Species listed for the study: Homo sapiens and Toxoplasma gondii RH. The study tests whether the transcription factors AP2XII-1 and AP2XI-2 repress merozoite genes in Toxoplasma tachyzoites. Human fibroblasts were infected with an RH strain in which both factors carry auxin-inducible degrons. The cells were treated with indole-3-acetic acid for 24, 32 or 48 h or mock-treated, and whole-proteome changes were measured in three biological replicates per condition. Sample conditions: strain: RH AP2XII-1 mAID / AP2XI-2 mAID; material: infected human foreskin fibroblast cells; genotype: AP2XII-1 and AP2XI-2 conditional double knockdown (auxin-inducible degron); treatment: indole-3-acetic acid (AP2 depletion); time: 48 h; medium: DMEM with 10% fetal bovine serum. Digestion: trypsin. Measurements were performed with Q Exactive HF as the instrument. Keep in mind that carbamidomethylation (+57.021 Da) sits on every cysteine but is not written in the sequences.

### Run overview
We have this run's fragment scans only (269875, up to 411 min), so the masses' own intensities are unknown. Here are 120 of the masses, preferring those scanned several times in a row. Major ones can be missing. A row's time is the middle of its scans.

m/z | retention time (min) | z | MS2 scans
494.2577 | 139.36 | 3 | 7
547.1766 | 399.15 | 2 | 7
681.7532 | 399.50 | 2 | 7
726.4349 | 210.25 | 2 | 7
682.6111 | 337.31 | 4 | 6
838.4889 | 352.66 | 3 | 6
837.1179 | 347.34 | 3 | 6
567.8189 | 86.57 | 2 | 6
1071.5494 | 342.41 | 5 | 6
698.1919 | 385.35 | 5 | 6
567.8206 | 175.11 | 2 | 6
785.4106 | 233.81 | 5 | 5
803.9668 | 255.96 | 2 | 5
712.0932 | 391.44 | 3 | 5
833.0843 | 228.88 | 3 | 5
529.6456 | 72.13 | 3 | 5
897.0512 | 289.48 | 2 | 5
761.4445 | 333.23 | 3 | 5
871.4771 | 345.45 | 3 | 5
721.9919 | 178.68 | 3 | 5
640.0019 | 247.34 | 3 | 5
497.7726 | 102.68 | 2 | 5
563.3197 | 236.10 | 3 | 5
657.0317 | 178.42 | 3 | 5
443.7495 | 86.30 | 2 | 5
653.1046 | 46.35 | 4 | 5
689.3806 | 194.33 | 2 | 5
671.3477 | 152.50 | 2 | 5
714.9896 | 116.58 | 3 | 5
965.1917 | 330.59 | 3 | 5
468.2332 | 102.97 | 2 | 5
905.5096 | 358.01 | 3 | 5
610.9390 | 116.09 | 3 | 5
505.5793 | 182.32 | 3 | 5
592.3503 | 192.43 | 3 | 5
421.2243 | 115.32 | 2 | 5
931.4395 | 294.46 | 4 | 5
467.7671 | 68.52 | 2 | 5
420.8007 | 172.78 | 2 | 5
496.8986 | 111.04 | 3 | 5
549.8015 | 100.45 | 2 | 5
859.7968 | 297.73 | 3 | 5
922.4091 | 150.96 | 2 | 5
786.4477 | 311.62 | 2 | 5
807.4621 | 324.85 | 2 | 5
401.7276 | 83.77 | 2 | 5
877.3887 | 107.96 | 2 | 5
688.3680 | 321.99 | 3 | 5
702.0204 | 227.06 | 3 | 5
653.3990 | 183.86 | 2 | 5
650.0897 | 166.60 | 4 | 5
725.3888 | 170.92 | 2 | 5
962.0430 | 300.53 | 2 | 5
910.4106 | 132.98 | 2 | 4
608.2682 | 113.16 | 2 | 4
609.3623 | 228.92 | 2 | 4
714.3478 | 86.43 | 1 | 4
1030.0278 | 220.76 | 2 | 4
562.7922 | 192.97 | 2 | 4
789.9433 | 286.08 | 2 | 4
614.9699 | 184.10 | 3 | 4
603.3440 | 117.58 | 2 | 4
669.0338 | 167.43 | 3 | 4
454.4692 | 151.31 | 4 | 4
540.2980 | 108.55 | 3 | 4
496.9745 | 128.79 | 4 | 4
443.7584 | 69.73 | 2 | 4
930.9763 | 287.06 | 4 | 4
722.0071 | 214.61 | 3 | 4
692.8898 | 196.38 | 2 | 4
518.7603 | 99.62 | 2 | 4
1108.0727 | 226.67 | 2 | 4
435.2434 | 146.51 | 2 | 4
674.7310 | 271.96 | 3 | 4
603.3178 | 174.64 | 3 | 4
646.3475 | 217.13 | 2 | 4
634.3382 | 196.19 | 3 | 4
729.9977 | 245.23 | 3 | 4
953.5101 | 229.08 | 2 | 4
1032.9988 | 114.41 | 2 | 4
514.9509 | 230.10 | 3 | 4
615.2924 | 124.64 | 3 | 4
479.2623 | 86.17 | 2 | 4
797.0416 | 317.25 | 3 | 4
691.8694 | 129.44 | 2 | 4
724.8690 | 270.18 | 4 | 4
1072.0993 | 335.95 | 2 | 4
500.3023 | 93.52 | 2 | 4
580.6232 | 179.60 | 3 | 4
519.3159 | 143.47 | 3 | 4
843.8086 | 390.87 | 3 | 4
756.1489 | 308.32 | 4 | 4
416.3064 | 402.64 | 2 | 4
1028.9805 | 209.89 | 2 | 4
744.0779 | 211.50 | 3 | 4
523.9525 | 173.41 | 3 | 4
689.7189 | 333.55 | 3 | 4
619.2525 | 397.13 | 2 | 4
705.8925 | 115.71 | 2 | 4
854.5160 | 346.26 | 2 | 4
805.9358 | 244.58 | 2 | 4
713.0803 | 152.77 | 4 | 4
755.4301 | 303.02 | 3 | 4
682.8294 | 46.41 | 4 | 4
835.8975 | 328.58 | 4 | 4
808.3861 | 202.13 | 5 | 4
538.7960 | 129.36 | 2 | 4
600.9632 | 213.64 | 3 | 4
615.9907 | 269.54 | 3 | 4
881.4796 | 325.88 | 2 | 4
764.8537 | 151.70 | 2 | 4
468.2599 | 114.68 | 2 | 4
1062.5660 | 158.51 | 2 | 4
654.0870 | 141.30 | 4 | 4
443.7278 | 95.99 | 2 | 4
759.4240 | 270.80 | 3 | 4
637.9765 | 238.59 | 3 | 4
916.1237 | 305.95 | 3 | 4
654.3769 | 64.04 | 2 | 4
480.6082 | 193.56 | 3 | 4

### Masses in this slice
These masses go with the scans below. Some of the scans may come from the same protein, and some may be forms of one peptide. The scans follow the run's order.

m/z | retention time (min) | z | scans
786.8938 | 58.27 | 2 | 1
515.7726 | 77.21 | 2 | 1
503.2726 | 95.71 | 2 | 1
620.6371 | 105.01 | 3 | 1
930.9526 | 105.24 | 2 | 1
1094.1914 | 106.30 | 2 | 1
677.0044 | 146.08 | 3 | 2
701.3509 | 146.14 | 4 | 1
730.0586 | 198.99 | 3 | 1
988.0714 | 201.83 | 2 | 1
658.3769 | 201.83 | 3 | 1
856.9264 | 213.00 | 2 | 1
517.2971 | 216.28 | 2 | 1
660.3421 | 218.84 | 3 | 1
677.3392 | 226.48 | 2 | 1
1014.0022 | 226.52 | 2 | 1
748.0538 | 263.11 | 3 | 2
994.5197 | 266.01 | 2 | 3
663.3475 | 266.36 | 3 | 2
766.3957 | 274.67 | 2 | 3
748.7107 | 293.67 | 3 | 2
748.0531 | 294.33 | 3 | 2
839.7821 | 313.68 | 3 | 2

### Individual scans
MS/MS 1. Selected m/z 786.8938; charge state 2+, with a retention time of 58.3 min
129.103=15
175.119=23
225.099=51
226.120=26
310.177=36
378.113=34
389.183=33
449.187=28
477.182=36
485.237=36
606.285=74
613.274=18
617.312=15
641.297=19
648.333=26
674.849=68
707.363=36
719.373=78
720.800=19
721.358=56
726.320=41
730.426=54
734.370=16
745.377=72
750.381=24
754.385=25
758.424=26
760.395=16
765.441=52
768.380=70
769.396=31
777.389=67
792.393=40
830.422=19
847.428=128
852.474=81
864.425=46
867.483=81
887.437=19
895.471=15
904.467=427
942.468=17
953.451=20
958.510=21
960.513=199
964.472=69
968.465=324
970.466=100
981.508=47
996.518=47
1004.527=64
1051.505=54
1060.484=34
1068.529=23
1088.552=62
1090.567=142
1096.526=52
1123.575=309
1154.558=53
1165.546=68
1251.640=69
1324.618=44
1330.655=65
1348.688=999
Ion assignments:
y1 175.119
b2 225.099
PQ internal 226.120
PQY internal 389.183
y6 606.285
b5 613.274
y11-H2O++ 617.312
y12++ 674.849
y7 719.373
y13-H2O++ 734.370
y8 847.428
y9 960.513
y10 1123.575
y11 1251.640
y12 1348.688
Peptide candidates: {"SHPQYLQLGSASER": "almost certain, 99%"}

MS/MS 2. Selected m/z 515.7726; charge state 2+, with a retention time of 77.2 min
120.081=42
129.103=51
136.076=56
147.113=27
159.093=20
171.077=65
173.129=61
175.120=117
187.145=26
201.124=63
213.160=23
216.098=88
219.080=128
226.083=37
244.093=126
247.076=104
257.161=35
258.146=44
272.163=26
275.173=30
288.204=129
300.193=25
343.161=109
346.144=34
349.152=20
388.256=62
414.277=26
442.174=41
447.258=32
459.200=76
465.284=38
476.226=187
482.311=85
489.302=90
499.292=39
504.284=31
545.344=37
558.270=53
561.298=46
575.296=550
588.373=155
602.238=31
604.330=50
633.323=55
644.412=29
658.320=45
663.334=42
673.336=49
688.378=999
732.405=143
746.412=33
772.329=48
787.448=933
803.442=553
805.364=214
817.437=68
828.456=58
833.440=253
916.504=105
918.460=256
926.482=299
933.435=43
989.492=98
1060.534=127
Ion assignments:
imm W 159.093
y1 175.120
VI internal 213.160
a2 216.098
b2-H2O 226.083
b2 244.093
b3 343.161
y3-NH3 459.200
y3 476.226
y4-NH3 558.270
y4 575.296
y5 688.378
y6 787.448
Peptide candidates: {"NEVIVWDR": "almost certain, 99%"}

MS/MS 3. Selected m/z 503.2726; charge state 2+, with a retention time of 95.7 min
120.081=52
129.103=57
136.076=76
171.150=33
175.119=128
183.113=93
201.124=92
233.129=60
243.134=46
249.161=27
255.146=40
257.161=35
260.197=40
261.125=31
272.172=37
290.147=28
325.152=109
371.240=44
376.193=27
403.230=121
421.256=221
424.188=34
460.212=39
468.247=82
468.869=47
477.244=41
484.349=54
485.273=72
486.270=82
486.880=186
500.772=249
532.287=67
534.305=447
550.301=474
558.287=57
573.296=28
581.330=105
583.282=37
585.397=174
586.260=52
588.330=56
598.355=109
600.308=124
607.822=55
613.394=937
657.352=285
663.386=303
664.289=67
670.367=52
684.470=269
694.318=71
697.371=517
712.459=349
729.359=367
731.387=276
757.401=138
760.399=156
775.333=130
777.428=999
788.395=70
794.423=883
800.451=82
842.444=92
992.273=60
Ion assignments:
imm F 120.081
y1 175.119
a2 201.124
y2-NH3 257.161
b3-H2O 325.152
y3 421.256
y4-H2O 532.287
y4 550.301
y5 663.386
y6-NH3 760.399
y6 777.428
Peptide candidates: {"EVNLEFVR": "almost certain, 99%"}

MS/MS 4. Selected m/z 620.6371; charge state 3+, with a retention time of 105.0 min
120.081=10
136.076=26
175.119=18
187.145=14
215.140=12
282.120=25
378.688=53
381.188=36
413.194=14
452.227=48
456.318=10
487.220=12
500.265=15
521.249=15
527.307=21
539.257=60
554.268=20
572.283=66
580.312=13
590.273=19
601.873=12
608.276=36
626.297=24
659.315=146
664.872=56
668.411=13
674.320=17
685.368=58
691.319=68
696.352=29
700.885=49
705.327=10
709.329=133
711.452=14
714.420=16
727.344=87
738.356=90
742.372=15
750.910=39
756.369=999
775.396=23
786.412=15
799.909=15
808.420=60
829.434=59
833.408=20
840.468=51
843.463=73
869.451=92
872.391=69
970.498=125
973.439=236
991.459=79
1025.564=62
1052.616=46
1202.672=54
Ion assignments:
imm F 120.081
imm Y 136.076
y1 175.119
TL-CO internal 187.145
TL internal 215.140
b3 282.120
y6++ 378.688
b4 381.188
b5 452.227
b10-H2O++ 487.220
b6-H2O 521.249
b6 539.257
y4-H2O 554.268
y4 572.283
b7-H2O 608.276
b7 626.297
y5 659.315
b8-H2O 709.329
b8 727.344
y6-H2O 738.356
y6 756.369
y7 869.451
b9-H2O 872.391
y8 970.498
b10-H2O 973.439
b10 991.459
Peptide candidates: {"SGHVASSTYTLPSSYFR": "almost certain, 99%"}

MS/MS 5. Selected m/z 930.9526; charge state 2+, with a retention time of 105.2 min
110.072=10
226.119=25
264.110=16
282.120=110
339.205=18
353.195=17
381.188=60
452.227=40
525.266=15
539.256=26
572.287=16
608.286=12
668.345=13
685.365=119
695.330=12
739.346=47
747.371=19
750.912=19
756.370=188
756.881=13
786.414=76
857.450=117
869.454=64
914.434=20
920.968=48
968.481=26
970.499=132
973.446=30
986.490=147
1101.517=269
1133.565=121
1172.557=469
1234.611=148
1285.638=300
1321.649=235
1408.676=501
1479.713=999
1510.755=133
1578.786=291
Ion assignments:
imm H 110.072
b3-H2O 264.110
b3 282.120
a4 353.195
b4 381.188
b5 452.227
b6 539.256
y4 572.287
b7-H2O 608.286
y6-NH3 739.346
y6 756.370
y7 869.454
y8 970.499
b10-H2O 973.446
y9 1133.565
y10 1234.611
y11 1321.649
y12 1408.676
y13 1479.713
y14 1578.786
Peptide candidates: {"SGHVASSTYTLPSSYFR picked at isotope +1": "almost certain, 99%"}

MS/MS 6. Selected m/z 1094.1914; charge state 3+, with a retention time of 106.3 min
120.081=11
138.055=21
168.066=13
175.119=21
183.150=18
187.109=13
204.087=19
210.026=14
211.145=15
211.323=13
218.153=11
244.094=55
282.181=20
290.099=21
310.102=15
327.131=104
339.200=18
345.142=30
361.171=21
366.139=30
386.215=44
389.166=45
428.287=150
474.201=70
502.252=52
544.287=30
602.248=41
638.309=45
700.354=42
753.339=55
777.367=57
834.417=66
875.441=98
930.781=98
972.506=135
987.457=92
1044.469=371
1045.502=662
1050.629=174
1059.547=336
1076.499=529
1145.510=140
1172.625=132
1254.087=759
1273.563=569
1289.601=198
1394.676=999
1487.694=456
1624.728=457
Ion assignments:
imm F 120.081
y1 175.119
PL-CO internal 183.150
PL internal 211.145
b2 244.094
PLA internal 282.181
b3-H2O 327.131
b3 345.142
y3 386.215
b4-H2O 474.201
y5 544.287
y10 1044.469
y11 1145.510
y26++ 1254.087
y13 1273.563
y27++ 1289.601
y29++ 1394.676
y15 1487.694
y16 1624.728
Peptide candidates: {"NETFPLAGPQTQASGGVHTLGATGPCGEASPNR picked at isotope +1": "highly likely, 90%"}

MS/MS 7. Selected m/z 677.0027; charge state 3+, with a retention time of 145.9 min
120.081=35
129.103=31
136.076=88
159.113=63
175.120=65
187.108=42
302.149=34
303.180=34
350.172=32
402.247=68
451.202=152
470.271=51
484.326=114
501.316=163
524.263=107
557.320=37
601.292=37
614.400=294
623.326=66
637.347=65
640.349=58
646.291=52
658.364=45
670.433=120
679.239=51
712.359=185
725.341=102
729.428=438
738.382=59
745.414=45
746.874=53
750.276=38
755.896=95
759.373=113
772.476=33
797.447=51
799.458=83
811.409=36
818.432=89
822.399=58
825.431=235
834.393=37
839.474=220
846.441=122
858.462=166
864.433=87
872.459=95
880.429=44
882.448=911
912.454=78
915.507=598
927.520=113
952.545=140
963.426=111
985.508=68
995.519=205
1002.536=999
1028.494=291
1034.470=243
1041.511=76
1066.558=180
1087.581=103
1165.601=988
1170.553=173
Ion assignments:
a2 129.103
imm Y 136.076
y1 175.120
y3 524.263
y4 637.347
b12++ 646.291
PECYE internal 679.239
y5 738.382
PECYEA internal 750.276
y6 825.431
b7 834.393
y7-H2O 864.433
y7 882.448
b8 963.426
y8 995.519
b9 1034.470
y9 1066.558
Peptide candidates: {"VGKPECYEAIGSTLWYR": "almost certain, 99%"}

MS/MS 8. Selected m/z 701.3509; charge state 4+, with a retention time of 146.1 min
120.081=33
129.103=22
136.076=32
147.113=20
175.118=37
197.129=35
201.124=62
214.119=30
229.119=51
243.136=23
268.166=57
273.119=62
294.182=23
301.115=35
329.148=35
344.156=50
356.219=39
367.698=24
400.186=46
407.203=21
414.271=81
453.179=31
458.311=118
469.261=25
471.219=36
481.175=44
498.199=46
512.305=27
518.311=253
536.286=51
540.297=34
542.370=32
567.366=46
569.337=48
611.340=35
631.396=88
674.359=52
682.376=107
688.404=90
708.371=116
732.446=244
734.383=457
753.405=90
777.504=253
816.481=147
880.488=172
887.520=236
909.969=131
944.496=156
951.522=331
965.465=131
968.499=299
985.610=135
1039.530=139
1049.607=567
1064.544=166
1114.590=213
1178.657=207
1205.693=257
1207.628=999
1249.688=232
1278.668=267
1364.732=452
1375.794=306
Ion assignments:
imm F 120.081
y1-H2O 129.103
y1 147.113
AAA internal 214.119
b3 273.119
NAD internal 301.115
ADAA internal 329.148
b4 344.156
y8++ 367.698
AFLH internal 469.261
b6-NH3 498.199
y6 536.286
y15++ 708.371
y8 734.383
y10 968.499
y11 1039.530
y13 1207.628
y14 1278.668
Peptide candidates: {"TGNAGNADAAAAAAFLHAPAAPHPTGGAFGK": "highly likely, 90%"}

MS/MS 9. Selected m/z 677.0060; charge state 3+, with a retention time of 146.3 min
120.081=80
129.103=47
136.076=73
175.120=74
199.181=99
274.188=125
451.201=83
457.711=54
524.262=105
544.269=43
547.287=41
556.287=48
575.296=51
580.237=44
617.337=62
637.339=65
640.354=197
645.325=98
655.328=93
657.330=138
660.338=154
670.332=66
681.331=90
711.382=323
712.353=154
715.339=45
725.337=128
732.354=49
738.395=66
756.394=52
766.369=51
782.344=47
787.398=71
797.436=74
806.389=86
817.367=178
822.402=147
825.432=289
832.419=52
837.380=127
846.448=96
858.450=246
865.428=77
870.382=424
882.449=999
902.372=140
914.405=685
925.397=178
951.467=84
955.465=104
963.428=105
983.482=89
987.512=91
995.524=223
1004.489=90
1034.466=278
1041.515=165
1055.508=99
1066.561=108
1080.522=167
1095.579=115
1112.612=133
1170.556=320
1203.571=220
Same precursor as scan 7 and at about the same time. The peaks in common include scan 7's y1, y3, y4, y5, y6, y7, y8 and y9.
Ion assignments:
a2 129.103
imm Y 136.076
y1 175.120
y3 524.262
y4 637.339
y5 738.395
b7-NH3 817.367
y6 825.432
y7-NH3 865.428
y7 882.449
b8 963.428
y8 995.524
b9 1034.466
y9 1066.561
Peptide candidates: {"VGKPECYEAIGSTLWYR": "highly likely, 90%"}

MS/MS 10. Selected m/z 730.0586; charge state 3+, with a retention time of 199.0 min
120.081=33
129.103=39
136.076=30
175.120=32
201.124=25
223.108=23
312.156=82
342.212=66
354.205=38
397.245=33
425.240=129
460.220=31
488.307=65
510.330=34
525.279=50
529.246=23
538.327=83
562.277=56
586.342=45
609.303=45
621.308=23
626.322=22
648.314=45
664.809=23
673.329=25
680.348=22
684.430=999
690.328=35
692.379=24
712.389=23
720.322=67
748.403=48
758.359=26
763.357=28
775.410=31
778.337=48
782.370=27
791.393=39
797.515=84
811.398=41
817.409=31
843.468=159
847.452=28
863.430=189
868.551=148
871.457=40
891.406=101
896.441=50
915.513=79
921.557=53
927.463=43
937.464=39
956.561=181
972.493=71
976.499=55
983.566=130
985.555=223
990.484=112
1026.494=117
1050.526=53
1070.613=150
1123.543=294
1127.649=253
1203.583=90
Ion assignments:
imm F 120.081
y1-H2O 129.103
PVD internal 312.156
b3 342.212
IPVD internal 425.240
NPFT internal 460.220
y4 488.307
PVDLL internal 538.327
b5 586.342
y6 684.430
y7 797.515
y8 868.551
b9-H2O 972.493
y9 983.566
b9 990.484
y10 1070.613
y11 1127.649
Peptide candidates: {"VKNPFTSSEAGSDAIPVDLLK": "almost certain, 99%"}

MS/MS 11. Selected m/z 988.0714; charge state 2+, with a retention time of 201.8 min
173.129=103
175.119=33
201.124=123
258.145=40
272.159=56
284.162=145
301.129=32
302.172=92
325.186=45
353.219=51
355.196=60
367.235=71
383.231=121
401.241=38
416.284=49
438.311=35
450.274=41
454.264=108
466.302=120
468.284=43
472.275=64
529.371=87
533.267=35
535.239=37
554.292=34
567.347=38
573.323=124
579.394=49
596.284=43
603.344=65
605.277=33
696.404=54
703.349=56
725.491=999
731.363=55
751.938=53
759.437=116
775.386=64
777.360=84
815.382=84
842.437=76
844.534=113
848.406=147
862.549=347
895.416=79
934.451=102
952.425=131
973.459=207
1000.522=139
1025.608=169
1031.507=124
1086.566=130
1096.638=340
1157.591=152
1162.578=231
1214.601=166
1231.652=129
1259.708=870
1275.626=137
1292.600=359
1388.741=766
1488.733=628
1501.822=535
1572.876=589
Ion assignments:
a2 173.129
b2 201.124
TVA internal 272.159
b3-H2O 284.162
YH internal 301.129
b3 302.172
PVIG internal 367.235
b4-H2O 383.231
b4 401.241
y4 416.284
b5-H2O 454.264
PVIGV internal 466.302
b5 472.275
y5 529.371
b6-H2O 567.347
b7-H2O 696.404
y7 725.491
y8 862.549
y9 1025.608
y10 1096.638
y11 1259.708
y12 1388.741
y13 1501.822
y14 1572.876
Peptide candidates: {"TVTVALEYAYHPVIGVIK picked at isotope +2": "almost certain, 99%"}

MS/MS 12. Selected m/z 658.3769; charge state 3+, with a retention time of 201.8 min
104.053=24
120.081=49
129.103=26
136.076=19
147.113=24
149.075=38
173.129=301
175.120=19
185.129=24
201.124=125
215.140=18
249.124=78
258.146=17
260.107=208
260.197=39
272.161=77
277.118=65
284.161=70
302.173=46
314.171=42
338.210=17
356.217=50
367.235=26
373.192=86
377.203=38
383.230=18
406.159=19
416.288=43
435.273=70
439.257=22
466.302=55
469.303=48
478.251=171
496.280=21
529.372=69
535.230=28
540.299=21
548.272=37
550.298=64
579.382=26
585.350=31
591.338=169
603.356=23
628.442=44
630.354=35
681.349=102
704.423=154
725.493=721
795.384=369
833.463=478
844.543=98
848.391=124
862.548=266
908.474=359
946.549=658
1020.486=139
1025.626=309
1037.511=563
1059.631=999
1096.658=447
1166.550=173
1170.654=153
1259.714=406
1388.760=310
Ion assignments:
y1-H2O 129.103
imm Y 136.076
y1 147.113
a2 173.129
b2 201.124
y2 260.197
TVA internal 272.161
b3-H2O 284.161
b3 302.173
ALE internal 314.171
PVIG internal 367.235
b4-H2O 383.230
y4 416.288
PVIGV internal 466.302
y5 529.372
YAYH internal 535.230
y6 628.442
y11++ 630.354
y7 725.493
y8 862.548
y9 1025.626
y10 1096.658
y11 1259.714
y12 1388.760
Peptide candidates: {"TVTVALEYAYHPVIGVIK": "almost certain, 99%"}
Probable second peptide in the scan: FEELNMDLFR, 2+, precursor 657.31. Ions: y1 175.120, b2 277.118, b3 406.159, y3 435.273, y4 550.298, y6 795.384, y8 1037.511, y9 1166.550

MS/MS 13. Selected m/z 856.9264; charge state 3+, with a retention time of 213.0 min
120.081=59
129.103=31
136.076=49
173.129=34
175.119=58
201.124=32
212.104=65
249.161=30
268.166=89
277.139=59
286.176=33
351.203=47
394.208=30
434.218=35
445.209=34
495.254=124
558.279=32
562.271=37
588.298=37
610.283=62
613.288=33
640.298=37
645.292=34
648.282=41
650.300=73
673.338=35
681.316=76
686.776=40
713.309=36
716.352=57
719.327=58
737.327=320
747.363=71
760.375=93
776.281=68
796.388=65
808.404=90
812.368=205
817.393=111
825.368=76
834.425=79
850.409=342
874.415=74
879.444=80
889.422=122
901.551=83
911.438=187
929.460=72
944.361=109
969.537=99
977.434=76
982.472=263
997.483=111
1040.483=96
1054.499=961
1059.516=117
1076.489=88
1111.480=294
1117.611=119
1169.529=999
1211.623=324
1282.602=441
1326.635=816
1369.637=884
Ion assignments: nothing assigned
Peptide candidates: unassigned

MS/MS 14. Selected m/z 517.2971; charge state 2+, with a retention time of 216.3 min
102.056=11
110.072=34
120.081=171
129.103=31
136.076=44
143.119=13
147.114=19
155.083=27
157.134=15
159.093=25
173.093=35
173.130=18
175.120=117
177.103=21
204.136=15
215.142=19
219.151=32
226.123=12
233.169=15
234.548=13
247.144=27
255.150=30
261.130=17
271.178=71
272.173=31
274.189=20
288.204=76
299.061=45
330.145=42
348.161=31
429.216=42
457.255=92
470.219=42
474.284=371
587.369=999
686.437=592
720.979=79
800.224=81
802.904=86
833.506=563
Ion assignments:
a1 102.056
imm F 120.081
imm W 159.093
a2 173.093
y1 175.120
FV-CO internal 219.151
FV internal 247.144
y2-NH3 271.178
y2 288.204
b3-H2O 330.145
b4-H2O 429.216
y3-NH3 457.255
y3 474.284
y4 587.369
y5 686.437
y6 833.506
Peptide candidates: {"EAFVLWLR": "almost certain, 98%"}

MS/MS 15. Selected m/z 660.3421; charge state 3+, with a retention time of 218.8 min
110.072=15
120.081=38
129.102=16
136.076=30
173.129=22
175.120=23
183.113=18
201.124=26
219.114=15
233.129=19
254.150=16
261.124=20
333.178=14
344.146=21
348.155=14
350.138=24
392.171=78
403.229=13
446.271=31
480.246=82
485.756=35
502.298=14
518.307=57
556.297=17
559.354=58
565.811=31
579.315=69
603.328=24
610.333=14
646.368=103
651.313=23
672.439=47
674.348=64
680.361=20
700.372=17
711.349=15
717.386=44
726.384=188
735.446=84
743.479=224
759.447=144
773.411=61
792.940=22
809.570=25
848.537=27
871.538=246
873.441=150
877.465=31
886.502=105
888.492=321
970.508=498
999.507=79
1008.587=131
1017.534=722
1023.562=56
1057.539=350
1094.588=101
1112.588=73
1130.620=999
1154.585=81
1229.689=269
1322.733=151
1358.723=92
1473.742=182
Ion assignments:
imm F 120.081
a2 173.129
y1 175.120
b2-H2O 183.113
b2 201.124
b3-H2O 254.150
DEV internal 344.146
SFD internal 350.138
y4 518.307
y9++ 565.811
y5 646.368
y6 759.447
y7 888.492
y8 1017.534
y9 1130.620
y10 1229.689
y11 1358.723
y12 1473.742
Peptide candidates: {"LSASFDEVLEELQTNKR": "almost certain, 99%"}
Probable second peptide in the scan: YPSPFFVFGEK, 2+, precursor 659.33. Ions: b2 261.124, y3 333.178, b3 348.155, y4 480.246, y5 579.315, y6 726.384, y8 970.508, y9 1057.539, y10 1154.585

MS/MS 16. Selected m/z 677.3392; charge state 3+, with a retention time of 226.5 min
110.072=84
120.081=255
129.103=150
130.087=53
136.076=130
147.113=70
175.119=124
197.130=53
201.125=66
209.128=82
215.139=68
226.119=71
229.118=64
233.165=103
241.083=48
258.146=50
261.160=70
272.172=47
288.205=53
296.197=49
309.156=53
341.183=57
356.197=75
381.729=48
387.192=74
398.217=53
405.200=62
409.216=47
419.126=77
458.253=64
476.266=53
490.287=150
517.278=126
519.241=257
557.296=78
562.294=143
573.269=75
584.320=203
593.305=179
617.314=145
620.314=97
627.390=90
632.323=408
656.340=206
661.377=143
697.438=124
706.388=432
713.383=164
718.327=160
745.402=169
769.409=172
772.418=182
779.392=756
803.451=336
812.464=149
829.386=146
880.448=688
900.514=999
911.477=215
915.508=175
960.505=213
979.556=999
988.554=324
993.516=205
Ion assignments:
imm F 120.081
y1-H2O 129.103
y1-NH3 130.087
y1 147.113
a2 233.165
y2-H2O 258.146
b2 261.160
y3-H2O 387.192
y3 405.200
CEE internal 419.126
b4 517.278
y4 519.241
y5 632.323
y6 779.392
y7 880.448
y8 993.516
Peptide candidates: {"IFQQVCEELTFLNEEK picked at isotope +3": "almost certain, 99%"}

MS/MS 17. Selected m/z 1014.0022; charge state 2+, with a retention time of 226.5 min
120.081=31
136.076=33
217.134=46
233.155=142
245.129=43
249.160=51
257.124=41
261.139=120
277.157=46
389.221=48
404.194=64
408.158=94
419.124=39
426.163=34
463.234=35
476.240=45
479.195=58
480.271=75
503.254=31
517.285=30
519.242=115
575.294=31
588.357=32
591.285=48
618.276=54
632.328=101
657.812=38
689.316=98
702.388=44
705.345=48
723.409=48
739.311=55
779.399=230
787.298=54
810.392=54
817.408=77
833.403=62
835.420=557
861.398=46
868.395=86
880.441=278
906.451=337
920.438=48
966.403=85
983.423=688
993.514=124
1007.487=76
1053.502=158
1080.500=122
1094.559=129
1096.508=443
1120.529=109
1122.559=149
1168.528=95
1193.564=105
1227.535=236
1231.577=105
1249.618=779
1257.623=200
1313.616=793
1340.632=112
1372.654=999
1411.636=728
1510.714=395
Ion assignments:
imm F 120.081
b3 389.221
FQQ internal 404.194
CEE internal 419.124
b4 517.285
y4 519.242
y5 632.328
y6 779.399
y7 880.441
y8 993.514
y9 1122.559
b10-NH3 1231.577
y11 1411.636
y12 1510.714
Peptide candidates: {"IFQQVCEELTFLNEEK": "highly likely, 90%"}
Probable second peptide in the scan: LYLPVHEQNYDPFIPYM[+15.9949]APYVEEAK, 3+, precursor 1014.83. Ions: b2 277.157, y7 835.420, y9 1053.502, b9 1094.559, b10 1257.623, y11 1313.616, b11 1372.654

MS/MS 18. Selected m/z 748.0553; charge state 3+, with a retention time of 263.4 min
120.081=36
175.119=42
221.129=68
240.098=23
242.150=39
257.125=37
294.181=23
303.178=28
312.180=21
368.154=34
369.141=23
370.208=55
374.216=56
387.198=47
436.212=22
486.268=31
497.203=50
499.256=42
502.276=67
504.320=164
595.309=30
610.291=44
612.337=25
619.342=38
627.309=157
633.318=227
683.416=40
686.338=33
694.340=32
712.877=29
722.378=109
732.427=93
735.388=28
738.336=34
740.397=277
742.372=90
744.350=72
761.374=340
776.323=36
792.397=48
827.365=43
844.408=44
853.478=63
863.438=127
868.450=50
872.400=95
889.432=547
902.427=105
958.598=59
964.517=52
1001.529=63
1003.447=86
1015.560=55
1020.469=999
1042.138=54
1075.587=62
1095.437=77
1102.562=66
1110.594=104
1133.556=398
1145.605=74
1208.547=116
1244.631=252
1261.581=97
Ion assignments:
y1 175.119
b2 242.150
QQ internal 257.125
y2 303.178
b3 370.208
y3 374.216
y4 502.276
b5-NH3 610.291
b5 627.309
y5 633.318
b6-H2O 722.378
b6 740.397
p-NH3+++ 742.372
y6-NH3 744.350
y6 761.374
b7 853.478
y7-NH3 872.400
y7 889.432
b8-NH3 964.517
y8-NH3 1003.447
y8 1020.469
y9 1133.556
Peptide candidates: {"IQQQEILQQIMQQMQAQR": "almost certain, 99%"}
Probable second peptide in the scan: VNVHGEGVALVSIAM[+15.9949]DFVPDR, 3+, precursor 747.72. Ions: y3 387.198, y4 486.268, b8 792.397, b9 863.438, b11 1075.587

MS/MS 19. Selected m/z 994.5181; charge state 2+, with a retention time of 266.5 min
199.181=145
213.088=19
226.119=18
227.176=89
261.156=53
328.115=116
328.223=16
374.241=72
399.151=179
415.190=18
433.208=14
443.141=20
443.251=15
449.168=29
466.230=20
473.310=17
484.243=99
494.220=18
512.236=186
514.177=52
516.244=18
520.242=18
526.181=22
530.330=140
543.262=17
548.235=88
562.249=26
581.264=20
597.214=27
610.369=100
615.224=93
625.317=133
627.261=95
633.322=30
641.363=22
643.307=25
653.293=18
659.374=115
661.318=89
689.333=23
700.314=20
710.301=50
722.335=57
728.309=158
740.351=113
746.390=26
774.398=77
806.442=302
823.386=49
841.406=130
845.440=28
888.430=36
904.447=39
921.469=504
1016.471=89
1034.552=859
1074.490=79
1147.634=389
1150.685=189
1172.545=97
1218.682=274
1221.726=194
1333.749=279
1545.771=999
Ion assignments:
a2 199.181
DP internal 213.088
b2 227.176
y2 261.156
DPD internal 328.115
b3 328.223
y3 374.241
PDDA internal 399.151
FEGV internal 433.208
DPDD internal 443.141
b4 443.251
DFEG internal 449.168
y4 473.310
PDDAI internal 512.236
y5 530.330
PDDAII internal 625.317
y6-H2O 641.363
y6 659.374
y7 806.442
b8-H2O 823.386
y8-NH3 904.447
y8 921.469
y9 1034.552
y10 1147.634
y11 1218.682
y14 1545.771
Peptide candidates: {"IITDPDDAIIDFEGVINK": "almost certain, 99%"}

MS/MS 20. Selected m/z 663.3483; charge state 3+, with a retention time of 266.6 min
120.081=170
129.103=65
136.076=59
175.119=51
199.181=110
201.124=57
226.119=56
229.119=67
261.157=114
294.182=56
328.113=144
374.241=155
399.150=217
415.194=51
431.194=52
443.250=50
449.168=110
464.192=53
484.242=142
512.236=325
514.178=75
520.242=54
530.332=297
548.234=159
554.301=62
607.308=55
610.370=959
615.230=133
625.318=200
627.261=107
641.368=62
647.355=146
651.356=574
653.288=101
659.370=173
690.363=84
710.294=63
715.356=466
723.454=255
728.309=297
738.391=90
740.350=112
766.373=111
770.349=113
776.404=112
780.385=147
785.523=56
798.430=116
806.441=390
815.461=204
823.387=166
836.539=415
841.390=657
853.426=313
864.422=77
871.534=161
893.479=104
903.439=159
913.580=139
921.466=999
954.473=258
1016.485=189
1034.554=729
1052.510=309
Same neutral mass as scan 19, in a different charge state and at about the same time. The peaks in common include scan 19's b4, y2, y3, y5, y6, y7, y8 and y9.
Ion assignments:
imm F 120.081
y1-H2O 129.103
a2 199.181
y2 261.157
DPD internal 328.113
y3 374.241
PDDA internal 399.150
b4 443.250
DFEG internal 449.168
PDDAI internal 512.236
y5 530.332
PDDAII internal 625.318
y6-H2O 641.368
y6 659.370
b7 770.349
y7 806.441
b8-H2O 823.387
b8 841.390
y8 921.466
b9 954.473
y9 1034.554
Peptide candidates: {"IITDPDDAIIDFEGVINK": "almost certain, 99%"}
Probable second peptide in the scan: YHYLLYYLFPAM[+15.9949]QPR, 3+, precursor 664.34. Ions: y1 175.119, b3 464.192, b5 690.363, y6 715.356, b6 853.426, b7 1016.485

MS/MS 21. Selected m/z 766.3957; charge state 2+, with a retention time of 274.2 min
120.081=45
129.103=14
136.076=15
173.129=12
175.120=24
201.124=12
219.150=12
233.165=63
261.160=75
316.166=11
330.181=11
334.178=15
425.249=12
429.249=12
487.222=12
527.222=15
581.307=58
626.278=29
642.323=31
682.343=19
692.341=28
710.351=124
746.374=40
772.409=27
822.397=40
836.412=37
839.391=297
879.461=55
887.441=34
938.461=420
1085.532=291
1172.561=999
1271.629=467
Ion assignments:
imm F 120.081
y1 175.120
a2 233.165
b2 261.160
y3-NH3 316.166
FVS internal 334.178
b4-H2O 429.249
y5 581.307
y6-H2O 692.341
y6 710.351
y7 839.391
y8 938.461
y9 1085.532
y10 1172.561
y11 1271.629
Peptide candidates: {"LFVSFVEEFTTGR": "almost certain, 99%"}

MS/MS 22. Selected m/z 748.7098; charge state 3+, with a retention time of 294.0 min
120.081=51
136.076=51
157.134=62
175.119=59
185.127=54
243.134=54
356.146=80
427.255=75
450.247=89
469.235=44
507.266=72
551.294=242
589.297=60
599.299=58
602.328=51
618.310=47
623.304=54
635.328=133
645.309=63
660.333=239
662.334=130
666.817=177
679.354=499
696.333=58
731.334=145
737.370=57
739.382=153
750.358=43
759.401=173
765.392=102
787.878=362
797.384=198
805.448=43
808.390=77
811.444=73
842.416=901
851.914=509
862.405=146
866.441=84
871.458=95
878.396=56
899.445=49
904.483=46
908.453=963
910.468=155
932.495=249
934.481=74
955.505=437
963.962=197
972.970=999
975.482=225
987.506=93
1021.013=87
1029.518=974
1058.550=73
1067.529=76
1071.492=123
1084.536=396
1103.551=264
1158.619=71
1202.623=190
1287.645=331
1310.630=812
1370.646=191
Ion assignments:
y1 175.119
y5 589.297
y6 660.333
y14-NH3++ 739.382
y7 759.401
b17-H2O++ 910.468
y9 987.506
y10 1058.550
b9 1071.492
b12 1370.646
Peptide candidates: {"KATWTCPPEIADLVAAIDDR picked at isotope +2": "more likely than not, 80%"}

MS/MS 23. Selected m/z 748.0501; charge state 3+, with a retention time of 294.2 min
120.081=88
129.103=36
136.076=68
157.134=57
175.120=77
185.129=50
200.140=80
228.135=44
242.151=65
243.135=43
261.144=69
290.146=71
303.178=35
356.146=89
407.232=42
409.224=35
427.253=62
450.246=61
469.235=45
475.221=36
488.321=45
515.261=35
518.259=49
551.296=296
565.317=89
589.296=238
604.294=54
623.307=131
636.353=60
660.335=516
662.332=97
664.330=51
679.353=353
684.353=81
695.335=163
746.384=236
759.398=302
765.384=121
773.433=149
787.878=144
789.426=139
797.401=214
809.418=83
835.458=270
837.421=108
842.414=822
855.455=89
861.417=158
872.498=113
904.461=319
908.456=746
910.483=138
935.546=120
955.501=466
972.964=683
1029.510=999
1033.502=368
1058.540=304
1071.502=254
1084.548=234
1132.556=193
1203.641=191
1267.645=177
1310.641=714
Ion assignments:
y1 175.120
b2 200.140
y2 290.146
y4 518.259
y5 589.296
y6 660.335
y7 759.398
y8-NH3 855.455
y8 872.498
b17-H2O++ 910.483
y10 1058.540
b9 1071.502
Peptide candidates: {"KATWTCPPEIADLVAAIDDR": "highly likely, 90%"}

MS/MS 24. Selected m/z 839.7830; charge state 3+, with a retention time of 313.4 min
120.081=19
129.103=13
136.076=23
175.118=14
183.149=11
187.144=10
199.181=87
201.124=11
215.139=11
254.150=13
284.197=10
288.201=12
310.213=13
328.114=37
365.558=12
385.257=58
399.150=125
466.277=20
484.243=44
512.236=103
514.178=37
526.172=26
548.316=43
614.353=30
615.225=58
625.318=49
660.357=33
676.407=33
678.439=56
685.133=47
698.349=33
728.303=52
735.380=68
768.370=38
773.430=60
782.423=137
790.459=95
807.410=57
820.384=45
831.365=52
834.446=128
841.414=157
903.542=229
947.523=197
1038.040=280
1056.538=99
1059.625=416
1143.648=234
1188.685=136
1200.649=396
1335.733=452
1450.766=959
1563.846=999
Against scan 20, this peptide measures about 529.30 Da heavier. Shifted by that mass: that scan's y2 to 790.459 (y6 here), y3 to 903.542 (y7 here), y5 to 1059.625 (y9 here), y6 to 1188.685 (y10 here), y7 to 1335.733 (y11 here).
Ion assignments:
imm F 120.081
imm Y 136.076
y1 175.118
IT-CO internal 187.144
a2 199.181
IT internal 215.139
y2 288.201
b3-H2O 310.213
DPD internal 328.114
y3 385.257
PDDA internal 399.150
PDDAI internal 512.236
y4 548.316
PDDAII internal 625.318
y5 676.407
y6-NH3 773.430
y13++ 782.423
y6 790.459
y7 903.542
y18++ 1038.040
y9 1059.625
y10 1188.685
y11 1335.733
y12 1450.766
y13 1563.846
Peptide candidates: {"IITDPDDAIIDFEGVINKYPLR": "almost certain, 99%"}
Probable second peptide in the scan: FRENLIYTYIGPVLVSVNPYR, 3+, precursor 838.46. Ions: y6 735.380, y7 834.446, y8 947.523, y10 1143.648

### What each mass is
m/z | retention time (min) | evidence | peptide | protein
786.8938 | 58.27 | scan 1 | SHPQYLQLGSASER | FF domain protein (A0A7J6JXU2)
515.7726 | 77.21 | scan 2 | NEVIVWDR | Signal peptidase complex subunit 3 (A0A7J6JVM0)
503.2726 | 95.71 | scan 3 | EVNLEFVR | FF domain protein (A0A7J6JXU2)
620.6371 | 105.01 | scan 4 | SGHVASSTYTLPSSYFR | Signal peptidase complex subunit 3 (A0A7J6JVM0)
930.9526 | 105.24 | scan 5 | SGHVASSTYTLPSSYFR picked at isotope +1 | Signal peptidase complex subunit 3 (A0A7J6JVM0)
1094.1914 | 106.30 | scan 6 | NETFPLAGPQTQASGGVHTLGATGPCGEASPNR picked at isotope +1 | FF domain protein (A0A7J6JXU2)
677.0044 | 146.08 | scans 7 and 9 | VGKPECYEAIGSTLWYR | FF domain protein (A0A7J6JXU2)
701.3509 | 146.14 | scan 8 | TGNAGNADAAAAAAFLHAPAAPHPTGGAFGK | FF domain protein (A0A7J6JXU2)
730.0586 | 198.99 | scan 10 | VKNPFTSSEAGSDAIPVDLLK | FF domain protein (A0A7J6JXU2)
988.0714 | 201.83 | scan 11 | TVTVALEYAYHPVIGVIK picked at isotope +2 | Signal peptidase complex subunit 3 (A0A7J6JVM0)
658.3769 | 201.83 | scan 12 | TVTVALEYAYHPVIGVIK | Signal peptidase complex subunit 3 (A0A7J6JVM0)
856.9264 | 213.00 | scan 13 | no label | -
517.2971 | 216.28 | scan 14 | EAFVLWLR | FF domain protein (A0A7J6JXU2)
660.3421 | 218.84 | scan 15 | LSASFDEVLEELQTNKR | FF domain protein (A0A7J6JXU2)
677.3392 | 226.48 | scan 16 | IFQQVCEELTFLNEEK picked at isotope +3 | FF domain protein (A0A7J6JXU2)
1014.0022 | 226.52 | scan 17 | IFQQVCEELTFLNEEK | FF domain protein (A0A7J6JXU2)
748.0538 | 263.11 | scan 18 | IQQQEILQQIMQQMQAQR | FF domain protein (A0A7J6JXU2)
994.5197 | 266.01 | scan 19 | IITDPDDAIIDFEGVINK | Signal peptidase complex subunit 3 (A0A7J6JVM0)
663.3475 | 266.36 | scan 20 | IITDPDDAIIDFEGVINK | Signal peptidase complex subunit 3 (A0A7J6JVM0)
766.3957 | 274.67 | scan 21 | LFVSFVEEFTTGR | FF domain protein (A0A7J6JXU2)
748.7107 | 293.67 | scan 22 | KATWTCPPEIADLVAAIDDR picked at isotope +2 (uncertain) | FF domain protein (A0A7J6JXU2), if the peptide is right
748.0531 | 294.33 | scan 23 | KATWTCPPEIADLVAAIDDR | FF domain protein (A0A7J6JXU2)
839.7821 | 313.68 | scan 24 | IITDPDDAIIDFEGVINKYPLR | Signal peptidase complex subunit 3 (A0A7J6JVM0)

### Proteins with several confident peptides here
- Scans 1, 3, 6, 7, 8, 9, 10, 14, 15, 16, 17, 18, 21 and 23: 12 peptides of FF domain protein (TGRH88_054900, A0A7J6JXU2, Toxoplasma gondii). These scans cover residues 87-117, 125-157, 241-258, 274-290, 307-326, 579-592, 595-610, 645-665, 683-695, 711-727, 754-761 and 810-817 of its 830 residues. Scan 22 may belong here too.
- Scans 2, 4, 5, 11, 12, 19, 20 and 24: 5 peptides of Signal peptidase complex subunit 3 (TGRH88_057300, A0A7J6JVM0, Toxoplasma gondii). These scans cover residues 97-126 and 136-170 of its 175 residues.